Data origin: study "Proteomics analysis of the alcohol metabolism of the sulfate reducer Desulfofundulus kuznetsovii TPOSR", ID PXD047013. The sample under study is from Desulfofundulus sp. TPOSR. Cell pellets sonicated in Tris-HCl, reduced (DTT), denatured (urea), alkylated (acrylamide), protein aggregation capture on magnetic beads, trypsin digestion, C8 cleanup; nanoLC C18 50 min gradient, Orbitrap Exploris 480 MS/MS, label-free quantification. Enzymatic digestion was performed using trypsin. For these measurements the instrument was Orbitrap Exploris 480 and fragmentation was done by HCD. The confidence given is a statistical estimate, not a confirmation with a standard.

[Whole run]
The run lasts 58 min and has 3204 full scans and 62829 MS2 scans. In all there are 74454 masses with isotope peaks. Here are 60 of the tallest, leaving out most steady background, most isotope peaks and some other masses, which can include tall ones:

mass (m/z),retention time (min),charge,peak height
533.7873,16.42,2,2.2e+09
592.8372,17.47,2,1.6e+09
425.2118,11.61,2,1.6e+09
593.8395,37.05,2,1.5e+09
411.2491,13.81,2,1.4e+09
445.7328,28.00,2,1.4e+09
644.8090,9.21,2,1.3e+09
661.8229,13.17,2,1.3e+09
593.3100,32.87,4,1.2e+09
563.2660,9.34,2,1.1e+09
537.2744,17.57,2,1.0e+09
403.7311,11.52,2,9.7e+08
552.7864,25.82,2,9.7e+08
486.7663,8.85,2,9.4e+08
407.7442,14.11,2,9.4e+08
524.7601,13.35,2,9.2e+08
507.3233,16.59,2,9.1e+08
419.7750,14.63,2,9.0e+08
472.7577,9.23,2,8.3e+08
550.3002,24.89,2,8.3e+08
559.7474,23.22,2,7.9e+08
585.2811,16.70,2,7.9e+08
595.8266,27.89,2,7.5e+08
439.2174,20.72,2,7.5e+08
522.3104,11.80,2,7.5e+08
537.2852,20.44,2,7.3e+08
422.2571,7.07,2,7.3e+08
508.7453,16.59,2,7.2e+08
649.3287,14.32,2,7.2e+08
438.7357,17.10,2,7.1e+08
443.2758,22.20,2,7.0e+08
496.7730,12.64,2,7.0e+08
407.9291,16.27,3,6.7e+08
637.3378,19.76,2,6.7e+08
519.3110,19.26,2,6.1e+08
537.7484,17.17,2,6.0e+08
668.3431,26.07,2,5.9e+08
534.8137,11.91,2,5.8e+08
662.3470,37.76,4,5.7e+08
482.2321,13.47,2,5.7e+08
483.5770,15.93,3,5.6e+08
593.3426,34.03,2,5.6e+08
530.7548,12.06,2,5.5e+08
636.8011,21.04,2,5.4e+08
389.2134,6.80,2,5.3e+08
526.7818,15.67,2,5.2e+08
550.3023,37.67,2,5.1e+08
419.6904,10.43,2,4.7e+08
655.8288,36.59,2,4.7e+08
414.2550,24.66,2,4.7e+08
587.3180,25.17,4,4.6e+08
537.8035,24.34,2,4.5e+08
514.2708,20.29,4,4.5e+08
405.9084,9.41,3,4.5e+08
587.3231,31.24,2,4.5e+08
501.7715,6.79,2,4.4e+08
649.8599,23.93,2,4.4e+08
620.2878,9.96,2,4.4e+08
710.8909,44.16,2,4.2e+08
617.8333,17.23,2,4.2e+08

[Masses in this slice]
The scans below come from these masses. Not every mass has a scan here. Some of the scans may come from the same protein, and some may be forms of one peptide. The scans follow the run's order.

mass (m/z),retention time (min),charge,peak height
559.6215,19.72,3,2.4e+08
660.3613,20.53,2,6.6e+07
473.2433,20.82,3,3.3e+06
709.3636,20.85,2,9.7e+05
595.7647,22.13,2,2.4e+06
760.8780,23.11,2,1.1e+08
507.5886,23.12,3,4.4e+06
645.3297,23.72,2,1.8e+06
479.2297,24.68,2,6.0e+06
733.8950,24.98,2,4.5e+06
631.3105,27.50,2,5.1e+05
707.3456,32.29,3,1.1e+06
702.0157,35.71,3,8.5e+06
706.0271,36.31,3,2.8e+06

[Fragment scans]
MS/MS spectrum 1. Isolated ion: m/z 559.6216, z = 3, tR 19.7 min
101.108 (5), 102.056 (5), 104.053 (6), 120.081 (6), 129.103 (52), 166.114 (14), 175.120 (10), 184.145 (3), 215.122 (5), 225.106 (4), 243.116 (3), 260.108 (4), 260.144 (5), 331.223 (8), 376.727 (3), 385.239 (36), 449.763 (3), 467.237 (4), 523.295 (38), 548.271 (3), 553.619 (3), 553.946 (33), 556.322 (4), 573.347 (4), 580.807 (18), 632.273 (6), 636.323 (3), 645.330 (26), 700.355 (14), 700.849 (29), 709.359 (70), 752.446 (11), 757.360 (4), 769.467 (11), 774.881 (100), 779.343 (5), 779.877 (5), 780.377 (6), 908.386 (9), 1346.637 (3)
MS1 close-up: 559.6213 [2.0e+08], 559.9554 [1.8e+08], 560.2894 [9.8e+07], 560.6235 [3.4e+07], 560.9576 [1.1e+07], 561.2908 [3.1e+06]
Peak assignments: 101.108 = a1 | 102.056 = E immonium | 104.053 = M immonium | 120.081 = F immonium | 166.114 = y2++ | 175.120 = y1 | 243.116 = b2-NH3 | 260.108 = internal MQ | 260.144 = b2 | 331.223 = y2 | 376.727 = y6-NH3++ | 385.239 = y6++ | 449.763 = y7++ | 523.295 = y8++ | 553.619 = prec-H2O+++ | 553.946 = prec-NH3+++ | 556.322 = y4-NH3 | 573.347 = y4 | 580.807 = y9++ | 632.273 = b5 | 636.323 = y10-H2O++ | 645.330 = y10++ | 700.355 = y11-H2O++ | 700.849 = y11-NH3++ | 709.359 = y11++ | 752.446 = y6-NH3 | 769.467 = y6 | 774.881 = y12++ | 779.343 = b6 | 908.386 = b7 | 1346.637 = b11
Peptide call: KMQEDFEPVLERR (0.99)
Source protein: CO-methylating acetyl-CoA synthase (SAMN02745219_00980, A0A1M6DN89, Desulfofundulus thermosubterraneus)

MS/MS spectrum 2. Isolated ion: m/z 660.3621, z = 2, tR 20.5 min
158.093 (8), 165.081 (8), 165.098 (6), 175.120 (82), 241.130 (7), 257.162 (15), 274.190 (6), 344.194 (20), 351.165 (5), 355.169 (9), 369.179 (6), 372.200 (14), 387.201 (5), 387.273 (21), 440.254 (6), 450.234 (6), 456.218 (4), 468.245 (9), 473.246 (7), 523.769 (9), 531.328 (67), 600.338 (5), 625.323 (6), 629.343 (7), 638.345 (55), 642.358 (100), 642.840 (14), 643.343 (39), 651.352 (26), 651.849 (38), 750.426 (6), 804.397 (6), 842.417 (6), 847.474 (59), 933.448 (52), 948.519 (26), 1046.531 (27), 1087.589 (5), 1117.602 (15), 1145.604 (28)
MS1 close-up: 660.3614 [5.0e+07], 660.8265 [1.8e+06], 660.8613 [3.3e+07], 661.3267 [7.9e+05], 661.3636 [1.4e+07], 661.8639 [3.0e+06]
Peak assignments: 158.093 = y1-NH3 | 175.120 = y1 | 257.162 = y2-NH3 | 274.190 = y2 | 355.169 = b4-NH3 | 372.200 = b4 | 387.273 = y3 | 456.218 = b5-NH3 | 473.246 = b5 | 523.769 = b10++ | 651.352 = prec-H2O++ | 651.849 = prec-NH3++ | 750.426 = y6 | 804.397 = b8 | 847.474 = y7 | 933.448 = b9 | 948.519 = y8 | 1046.531 = b10 | 1087.589 = y9-NH3 | 1117.602 = a11 | 1145.604 = b11
Peptide call: GGTRTPSFELVR (0.99)
Source protein: CO-methylating acetyl-CoA synthase (SAMN02745219_00980, A0A1M6DN89, Desulfofundulus thermosubterraneus)

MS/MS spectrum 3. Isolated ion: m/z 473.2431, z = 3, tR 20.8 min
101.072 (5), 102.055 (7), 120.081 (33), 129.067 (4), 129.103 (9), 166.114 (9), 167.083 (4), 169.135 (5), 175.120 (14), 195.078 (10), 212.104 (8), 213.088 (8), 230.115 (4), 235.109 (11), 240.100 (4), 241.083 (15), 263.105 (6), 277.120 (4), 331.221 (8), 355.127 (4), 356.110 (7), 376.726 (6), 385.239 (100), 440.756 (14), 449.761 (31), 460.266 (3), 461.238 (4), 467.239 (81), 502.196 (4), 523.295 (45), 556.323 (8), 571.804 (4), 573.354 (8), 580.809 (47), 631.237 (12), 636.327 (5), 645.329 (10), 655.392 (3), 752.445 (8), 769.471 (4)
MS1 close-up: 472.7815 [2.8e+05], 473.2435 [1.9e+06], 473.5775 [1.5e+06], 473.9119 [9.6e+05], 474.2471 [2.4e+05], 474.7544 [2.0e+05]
Relative to scan 1, this peptide measures about 259.14 Da lighter. The peaks in common include scan 1's y2++, y4, y6, y6++, y7++, y8++, y9++ and y10++.
Peak assignments: 101.072 = a1 | 102.055 = E immonium | 120.081 = F immonium | 166.114 = y2++ | 175.120 = y1 | 230.115 = a2 | 235.109 = internal DF-CO | 240.100 = b2-H2O | 241.083 = b2-NH3 | 263.105 = internal DF | 277.120 = internal FE | 331.221 = y2 | 355.127 = b3-H2O | 356.110 = b3-NH3 | 376.726 = y6-NH3++ | 385.239 = y6++ | 440.756 = y7-H2O++ | 449.761 = y7++ | 460.266 = y3 | 467.239 = prec-H2O+++ | 502.196 = b4-H2O | 523.295 = y8++ | 556.323 = y4-NH3 | 571.804 = y9-H2O++ | 573.354 = y4 | 580.809 = y9++ | 631.237 = b5-H2O | 636.327 = y10-H2O++ | 645.329 = y10++ | 655.392 = y5-NH3 | 752.445 = y6-NH3 | 769.471 = y6
Peptide call: QEDFEPVLERR (0.99)
Source protein: CO-methylating acetyl-CoA synthase (SAMN02745219_00980, A0A1M6DN89, Desulfofundulus thermosubterraneus)

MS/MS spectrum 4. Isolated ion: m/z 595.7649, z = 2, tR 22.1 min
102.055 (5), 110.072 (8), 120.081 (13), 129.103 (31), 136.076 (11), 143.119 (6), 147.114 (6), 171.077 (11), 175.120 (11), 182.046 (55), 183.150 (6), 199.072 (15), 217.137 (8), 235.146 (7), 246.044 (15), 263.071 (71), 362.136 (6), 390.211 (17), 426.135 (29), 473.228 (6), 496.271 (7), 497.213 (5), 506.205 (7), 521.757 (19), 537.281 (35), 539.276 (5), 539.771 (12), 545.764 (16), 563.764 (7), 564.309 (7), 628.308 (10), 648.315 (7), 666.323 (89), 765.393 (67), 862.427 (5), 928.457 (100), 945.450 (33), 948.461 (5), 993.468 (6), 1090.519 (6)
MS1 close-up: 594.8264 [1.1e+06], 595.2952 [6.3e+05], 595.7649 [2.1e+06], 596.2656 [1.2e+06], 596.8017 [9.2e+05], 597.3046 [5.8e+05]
Peak assignments: 102.055 = E immonium | 120.081 = F immonium | 136.076 = Y immonium | 175.120 = y1 | 199.072 = b2-CH4SO | 263.071 = b2 | 362.136 = b3-CH4SO | 390.211 = y4 | 426.135 = b3 | 537.281 = y5 | 563.764 = prec-CH4SO++ | 648.315 = y6-H2O | 666.323 = y6 | 765.393 = y7 | 928.457 = y8
Peptide call: DM[Oxidation]YVEFGGTR (0.99)
Source protein: CO-methylating acetyl-CoA synthase (SAMN02745219_00980, A0A1M6DN89, Desulfofundulus thermosubterraneus)

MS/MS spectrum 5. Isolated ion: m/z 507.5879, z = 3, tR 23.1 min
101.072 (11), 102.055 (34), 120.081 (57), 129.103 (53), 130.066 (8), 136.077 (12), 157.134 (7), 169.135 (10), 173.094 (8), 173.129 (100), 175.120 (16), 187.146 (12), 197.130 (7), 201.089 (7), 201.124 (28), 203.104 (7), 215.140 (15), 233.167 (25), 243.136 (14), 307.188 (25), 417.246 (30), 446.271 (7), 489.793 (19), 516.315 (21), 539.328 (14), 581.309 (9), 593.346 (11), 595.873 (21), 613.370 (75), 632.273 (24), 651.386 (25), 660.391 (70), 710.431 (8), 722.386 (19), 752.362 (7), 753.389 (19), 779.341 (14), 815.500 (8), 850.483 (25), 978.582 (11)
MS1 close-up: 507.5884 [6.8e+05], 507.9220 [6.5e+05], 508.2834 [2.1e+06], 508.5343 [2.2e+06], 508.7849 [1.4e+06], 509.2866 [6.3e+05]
Against scan 1, the neutral mass is about 156.10 Da lighter. Shared peaks include scan 1's b5, b6 and y1. Shifted by that mass, divided by the ion's charge: that scan's y4 to 417.246 (y3 here), y6 to 613.370 (y5 here), y6++ to 307.188 (y5++ here).
Peak assignments: 101.072 = Q immonium | 102.055 = E immonium | 120.081 = F immonium | 175.120 = y1 | 307.188 = y5++ | 417.246 = y3 | 516.315 = y4 | 613.370 = y5 | 632.273 = b5 | 779.341 = b6
Peptide call: KMQEDFEPVLER (0.99)
Source protein: CO-methylating acetyl-CoA synthase (SAMN02745219_00980, A0A1M6DN89, Desulfofundulus thermosubterraneus)

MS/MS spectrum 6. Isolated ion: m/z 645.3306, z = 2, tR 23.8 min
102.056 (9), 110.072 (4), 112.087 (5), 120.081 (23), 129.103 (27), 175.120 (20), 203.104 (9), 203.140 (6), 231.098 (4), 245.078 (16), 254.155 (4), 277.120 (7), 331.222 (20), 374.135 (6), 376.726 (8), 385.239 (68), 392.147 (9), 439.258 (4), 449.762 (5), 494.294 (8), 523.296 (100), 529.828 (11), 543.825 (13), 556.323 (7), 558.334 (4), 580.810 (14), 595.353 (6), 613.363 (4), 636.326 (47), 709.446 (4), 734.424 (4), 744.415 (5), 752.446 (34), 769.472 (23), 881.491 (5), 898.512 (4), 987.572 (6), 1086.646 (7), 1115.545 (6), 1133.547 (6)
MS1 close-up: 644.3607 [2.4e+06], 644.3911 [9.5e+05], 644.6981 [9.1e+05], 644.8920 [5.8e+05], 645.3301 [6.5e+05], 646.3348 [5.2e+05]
Relative to scan 3, the neutral mass is about 128.06 Da lighter. Recurring here: that scan's y1, y2, y6, y6++, y7++, y8++ and y9++.
Peak assignments: 102.056 = a1 | 112.087 = R-NH3 immonium | 120.081 = F immonium | 175.120 = y1 | 245.078 = b2 | 277.120 = internal FE | 331.222 = y2 | 374.135 = b3-H2O | 376.726 = y6-NH3++ | 385.239 = y6++ | 392.147 = b3 | 439.258 = internal EPVL | 449.762 = y7++ | 523.296 = y8++ | 556.323 = y4-NH3 | 580.810 = y9++ | 636.326 = prec-H2O++ | 752.446 = y6-NH3 | 769.472 = y6 | 881.491 = y7-NH3 | 898.512 = y7 | 1115.545 = b9
Peptide call: EDFEPVLERR (0.99)
Source protein: CO-methylating acetyl-CoA synthase (SAMN02745219_00980, A0A1M6DN89, Desulfofundulus thermosubterraneus)

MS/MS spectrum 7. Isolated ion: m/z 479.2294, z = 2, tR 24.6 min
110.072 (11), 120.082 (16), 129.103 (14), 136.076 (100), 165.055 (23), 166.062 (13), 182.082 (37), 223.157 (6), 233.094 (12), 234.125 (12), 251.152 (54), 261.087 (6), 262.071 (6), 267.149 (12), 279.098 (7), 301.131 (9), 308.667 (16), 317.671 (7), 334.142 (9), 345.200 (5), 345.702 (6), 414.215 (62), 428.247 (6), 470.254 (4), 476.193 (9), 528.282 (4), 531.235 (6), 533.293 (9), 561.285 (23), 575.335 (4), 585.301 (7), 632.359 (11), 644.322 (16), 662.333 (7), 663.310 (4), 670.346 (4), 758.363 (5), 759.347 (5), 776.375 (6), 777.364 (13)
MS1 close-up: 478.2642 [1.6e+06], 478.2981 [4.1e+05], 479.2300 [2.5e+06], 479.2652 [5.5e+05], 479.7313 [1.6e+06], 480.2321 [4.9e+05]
Peak assignments: 110.072 = H immonium | 120.082 = F immonium | 136.076 = Y immonium | 182.082 = y1 | 223.157 = a2 | 251.152 = b2 | 279.098 = y2-NH3 | 301.131 = internal HY | 414.215 = b3 | 533.293 = a4 | 561.285 = b4 | 644.322 = b5-H2O | 662.333 = b5 | 758.363 = b6-H2O | 759.347 = b6-NH3 | 776.375 = b6
Peptide call: IHYFTNY (0.98)
Source protein: CO-methylating acetyl-CoA synthase (SAMN02745219_00980, A0A1M6DN89, Desulfofundulus thermosubterraneus)

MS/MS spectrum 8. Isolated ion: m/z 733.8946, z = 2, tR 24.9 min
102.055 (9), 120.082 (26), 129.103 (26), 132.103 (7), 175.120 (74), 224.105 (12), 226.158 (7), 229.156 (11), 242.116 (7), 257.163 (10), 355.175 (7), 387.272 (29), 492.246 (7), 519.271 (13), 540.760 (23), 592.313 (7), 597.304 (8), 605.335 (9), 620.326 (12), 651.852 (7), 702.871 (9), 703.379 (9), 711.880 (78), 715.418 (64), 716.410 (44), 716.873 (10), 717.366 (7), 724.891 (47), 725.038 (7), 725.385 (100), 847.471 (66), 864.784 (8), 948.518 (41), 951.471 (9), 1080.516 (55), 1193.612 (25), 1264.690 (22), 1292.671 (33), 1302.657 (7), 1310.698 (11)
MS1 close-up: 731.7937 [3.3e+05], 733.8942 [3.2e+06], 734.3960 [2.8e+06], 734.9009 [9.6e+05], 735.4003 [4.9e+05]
Compared with scan 2, the neutral mass is about 147.06 Da heavier. Shared peaks include that scan's y1, y3, y7 and y8. Moved by the same mass: scan 2's b4 to 519.271 (b5 here), b5 to 620.326 (b6 here), b8 to 951.471 (b9 here), b9 to 1080.516 (b10 here), b10 to 1193.612 (b11 here).
Peak assignments: 102.055 = E immonium | 120.082 = F immonium | 175.120 = y1 | 257.163 = y2-NH3 | 387.272 = y3 | 519.271 = b5 | 540.760 = b10++ | 597.304 = b11++ | 620.326 = b6 | 651.852 = y12-NH3++ | 717.366 = b7 | 724.891 = prec-H2O++ | 725.385 = prec-NH3++ | 847.471 = y7 | 948.518 = y8 | 951.471 = b9 | 1080.516 = b10 | 1193.612 = b11 | 1292.671 = b12
Peptide call: FGGTRTPSFELVR (0.99)
Source protein: CO-methylating acetyl-CoA synthase (SAMN02745219_00980, A0A1M6DN89, Desulfofundulus thermosubterraneus)

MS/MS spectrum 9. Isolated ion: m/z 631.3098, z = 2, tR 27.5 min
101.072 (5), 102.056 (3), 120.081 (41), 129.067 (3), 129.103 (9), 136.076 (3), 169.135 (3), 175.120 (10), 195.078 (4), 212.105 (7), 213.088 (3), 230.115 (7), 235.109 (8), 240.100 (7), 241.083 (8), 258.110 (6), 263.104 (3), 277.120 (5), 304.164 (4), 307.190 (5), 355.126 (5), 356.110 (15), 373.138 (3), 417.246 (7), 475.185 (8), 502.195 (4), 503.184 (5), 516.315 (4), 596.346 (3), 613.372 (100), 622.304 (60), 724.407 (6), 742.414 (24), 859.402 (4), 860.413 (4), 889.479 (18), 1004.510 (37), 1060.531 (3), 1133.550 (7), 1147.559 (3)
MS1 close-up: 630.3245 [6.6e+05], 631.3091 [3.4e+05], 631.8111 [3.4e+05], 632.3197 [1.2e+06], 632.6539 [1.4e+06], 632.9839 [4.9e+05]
Compared with scan 3, this peptide measures about 156.10 Da lighter. Shared peaks include that scan's y1. Shifted by that mass, divided by the ion's charge: scan 3's y3 to 304.164 (y2 here), y4 to 417.246 (y3 here), y6 to 613.372 (y5 here), y6++ to 307.190 (y5++ here).
Peak assignments: 101.072 = a1 | 102.056 = E immonium | 120.081 = F immonium | 175.120 = y1 | 230.115 = a2 | 235.109 = internal DF-CO | 240.100 = b2-H2O | 241.083 = b2-NH3 | 258.110 = b2 | 263.104 = internal DF | 277.120 = internal FE | 304.164 = y2 | 307.190 = y5++ | 355.126 = b3-H2O | 356.110 = b3-NH3 | 373.138 = b3 | 417.246 = y3 | 502.195 = b4-H2O | 503.184 = b4-NH3 | 516.315 = y4 | 596.346 = y5-NH3 | 613.372 = y5 | 622.304 = prec-H2O++ | 724.407 = y6-H2O | 742.414 = y6 | 889.479 = y7 | 1004.510 = y8 | 1133.550 = y9
Peptide call: QEDFEPVLER (0.99)
Source protein: CO-methylating acetyl-CoA synthase (SAMN02745219_00980, A0A1M6DN89, Desulfofundulus thermosubterraneus)

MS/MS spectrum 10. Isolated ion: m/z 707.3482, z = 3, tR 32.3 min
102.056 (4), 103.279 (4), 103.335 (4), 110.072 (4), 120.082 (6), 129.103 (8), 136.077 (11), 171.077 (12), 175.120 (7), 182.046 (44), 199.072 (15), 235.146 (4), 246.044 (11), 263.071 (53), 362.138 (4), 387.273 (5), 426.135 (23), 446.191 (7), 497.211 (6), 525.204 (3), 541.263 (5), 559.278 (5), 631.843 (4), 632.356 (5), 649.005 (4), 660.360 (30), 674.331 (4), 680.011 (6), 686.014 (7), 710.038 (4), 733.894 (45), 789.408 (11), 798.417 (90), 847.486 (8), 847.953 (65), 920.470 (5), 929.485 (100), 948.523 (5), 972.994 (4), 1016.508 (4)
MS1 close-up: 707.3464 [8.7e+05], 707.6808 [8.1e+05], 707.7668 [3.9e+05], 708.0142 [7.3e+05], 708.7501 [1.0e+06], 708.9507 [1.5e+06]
Against scan 4, this peptide measures about 929.51 Da heavier. The peaks in common include scan 4's b2, b3 and y1.
Peak assignments: 102.056 = E immonium | 120.082 = F immonium | 136.077 = Y immonium | 175.120 = y1 | 199.072 = b2-CH4SO | 263.071 = b2 | 362.138 = b3-CH4SO | 387.273 = y3 | 426.135 = b3 | 497.211 = a4 | 525.204 = b4 | 631.843 = y11++ | 660.360 = y12++ | 686.014 = prec-CH4SO+++ | 733.894 = y13++ | 789.408 = y14-H2O++ | 798.417 = y14++ | 847.953 = y15++ | 920.470 = y16-H2O++ | 929.485 = y16++ | 948.523 = y8
Peptide call: DM[Oxidation]YVEFGGTRTPSFELVR (0.99)
Source protein: CO-methylating acetyl-CoA synthase (SAMN02745219_00980, A0A1M6DN89, Desulfofundulus thermosubterraneus)

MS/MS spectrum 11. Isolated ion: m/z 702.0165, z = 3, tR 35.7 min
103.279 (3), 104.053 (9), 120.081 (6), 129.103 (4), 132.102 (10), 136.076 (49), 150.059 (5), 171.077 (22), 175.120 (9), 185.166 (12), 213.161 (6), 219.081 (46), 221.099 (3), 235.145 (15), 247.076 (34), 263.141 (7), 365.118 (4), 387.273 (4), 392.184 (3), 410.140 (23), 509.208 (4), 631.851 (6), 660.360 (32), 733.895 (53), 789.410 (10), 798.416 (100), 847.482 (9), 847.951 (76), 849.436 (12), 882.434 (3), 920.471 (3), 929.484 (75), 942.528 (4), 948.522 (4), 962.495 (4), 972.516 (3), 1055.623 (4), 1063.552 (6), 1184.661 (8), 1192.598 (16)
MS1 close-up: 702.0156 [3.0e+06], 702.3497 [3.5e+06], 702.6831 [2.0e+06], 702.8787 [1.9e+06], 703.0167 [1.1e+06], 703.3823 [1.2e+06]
Relative to scan 10, the neutral mass is about 16.00 Da lighter. Recurring here: scan 10's y3, y8, y11++, y12++, y13++, y14++, y15++ and y16++. Shifted by that mass: scan 10's b2 to 247.076, b3 to 410.140, b4 to 509.208.
Peak assignments: 104.053 = M immonium | 120.081 = F immonium | 136.076 = Y immonium | 175.120 = y1 | 185.166 = internal LV-CO | 213.161 = internal LV | 219.081 = a2 | 235.145 = internal YV-CO | 247.076 = b2 | 263.141 = internal YV | 387.273 = y3 | 392.184 = internal YVE | 410.140 = b3 | 509.208 = b4 | 631.851 = y11++ | 660.360 = y12++ | 733.895 = y13++ | 789.410 = y14-H2O++ | 798.416 = y14++ | 847.951 = y15++ | 920.471 = y16-H2O++ | 929.484 = y16++ | 948.522 = y8
Peptide call: DMYVEFGGTRTPSFELVR (0.99)
Source protein: CO-methylating acetyl-CoA synthase (SAMN02745219_00980, A0A1M6DN89, Desulfofundulus thermosubterraneus)

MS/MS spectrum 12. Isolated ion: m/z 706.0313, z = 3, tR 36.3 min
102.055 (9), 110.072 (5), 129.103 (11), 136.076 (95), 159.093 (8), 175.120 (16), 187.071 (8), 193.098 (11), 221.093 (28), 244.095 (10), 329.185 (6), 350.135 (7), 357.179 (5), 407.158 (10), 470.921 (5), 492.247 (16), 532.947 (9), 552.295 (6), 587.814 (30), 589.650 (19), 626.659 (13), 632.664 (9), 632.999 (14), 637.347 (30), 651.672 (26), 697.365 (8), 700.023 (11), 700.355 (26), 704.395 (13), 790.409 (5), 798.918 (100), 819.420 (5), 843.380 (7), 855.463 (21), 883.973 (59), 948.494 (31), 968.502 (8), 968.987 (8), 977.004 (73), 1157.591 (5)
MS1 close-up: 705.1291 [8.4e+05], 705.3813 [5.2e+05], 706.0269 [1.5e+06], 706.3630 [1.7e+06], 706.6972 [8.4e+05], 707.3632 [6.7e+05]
Peak assignments: 102.055 = E immonium | 110.072 = H immonium | 136.076 = Y immonium | 159.093 = W immonium | 175.120 = y1 | 187.071 = internal GE | 193.098 = a2 | 221.093 = b2 | 244.095 = internal GEG | 350.135 = b3 | 357.179 = internal GEGL | 407.158 = b4 | 552.295 = y8++ | 587.814 = y9++ | 589.650 = y14+++ | 632.664 = y15+++ | 632.999 = y15+++ isotope | 637.347 = y10++ | 651.672 = y16+++ | 697.365 = y11-NH3++ | 700.023 = prec-H2O+++ | 700.355 = prec-NH3+++ | 704.395 = y5 | 790.409 = y12-NH3++ | 798.918 = y12++ | 819.420 = y6 | 843.380 = b7 | 855.463 = y13++ | 883.973 = y14++ | 948.494 = y15++ | 977.004 = y16++ | 1157.591 = y9-NH3
Peptide call: YGEGLWHVAQRDIMWVR (0.90)
Source protein: CO-methylating acetyl-CoA synthase (SAMN02745219_00980, A0A1M6DN89, Desulfofundulus thermosubterraneus)

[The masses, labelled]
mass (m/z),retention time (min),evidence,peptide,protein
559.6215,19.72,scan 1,KMQEDFEPVLERR,CO-methylating acetyl-CoA synthase (A0A1M6DN89)
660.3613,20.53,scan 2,GGTRTPSFELVR,CO-methylating acetyl-CoA synthase (A0A1M6DN89)
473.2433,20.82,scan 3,QEDFEPVLERR,CO-methylating acetyl-CoA synthase (A0A1M6DN89)
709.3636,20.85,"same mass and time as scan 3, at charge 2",QEDFEPVLERR,CO-methylating acetyl-CoA synthase (A0A1M6DN89)
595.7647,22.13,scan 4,DM[Oxidation]YVEFGGTR,CO-methylating acetyl-CoA synthase (A0A1M6DN89)
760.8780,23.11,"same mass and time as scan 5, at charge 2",KMQEDFEPVLER,CO-methylating acetyl-CoA synthase (A0A1M6DN89)
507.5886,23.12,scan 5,KMQEDFEPVLER,CO-methylating acetyl-CoA synthase (A0A1M6DN89)
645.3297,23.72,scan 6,EDFEPVLERR,CO-methylating acetyl-CoA synthase (A0A1M6DN89)
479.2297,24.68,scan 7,IHYFTNY,CO-methylating acetyl-CoA synthase (A0A1M6DN89)
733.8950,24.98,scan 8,FGGTRTPSFELVR,CO-methylating acetyl-CoA synthase (A0A1M6DN89)
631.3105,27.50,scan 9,QEDFEPVLER,CO-methylating acetyl-CoA synthase (A0A1M6DN89)
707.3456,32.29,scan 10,DM[Oxidation]YVEFGGTRTPSFELVR,CO-methylating acetyl-CoA synthase (A0A1M6DN89)
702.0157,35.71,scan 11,DMYVEFGGTRTPSFELVR,CO-methylating acetyl-CoA synthase (A0A1M6DN89)
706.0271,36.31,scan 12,YGEGLWHVAQRDIMWVR,CO-methylating acetyl-CoA synthase (A0A1M6DN89)

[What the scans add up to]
- Scans 1, 2, 3, 4, 5, 6, 7, 8, 9, 10, 11 and 12: 11 peptides of CO-methylating acetyl-CoA synthase (SAMN02745219_00980, A0A1M6DN89, Desulfofundulus thermosubterraneus). These scans cover residues 340-357 and 397-432 of its 732 residues.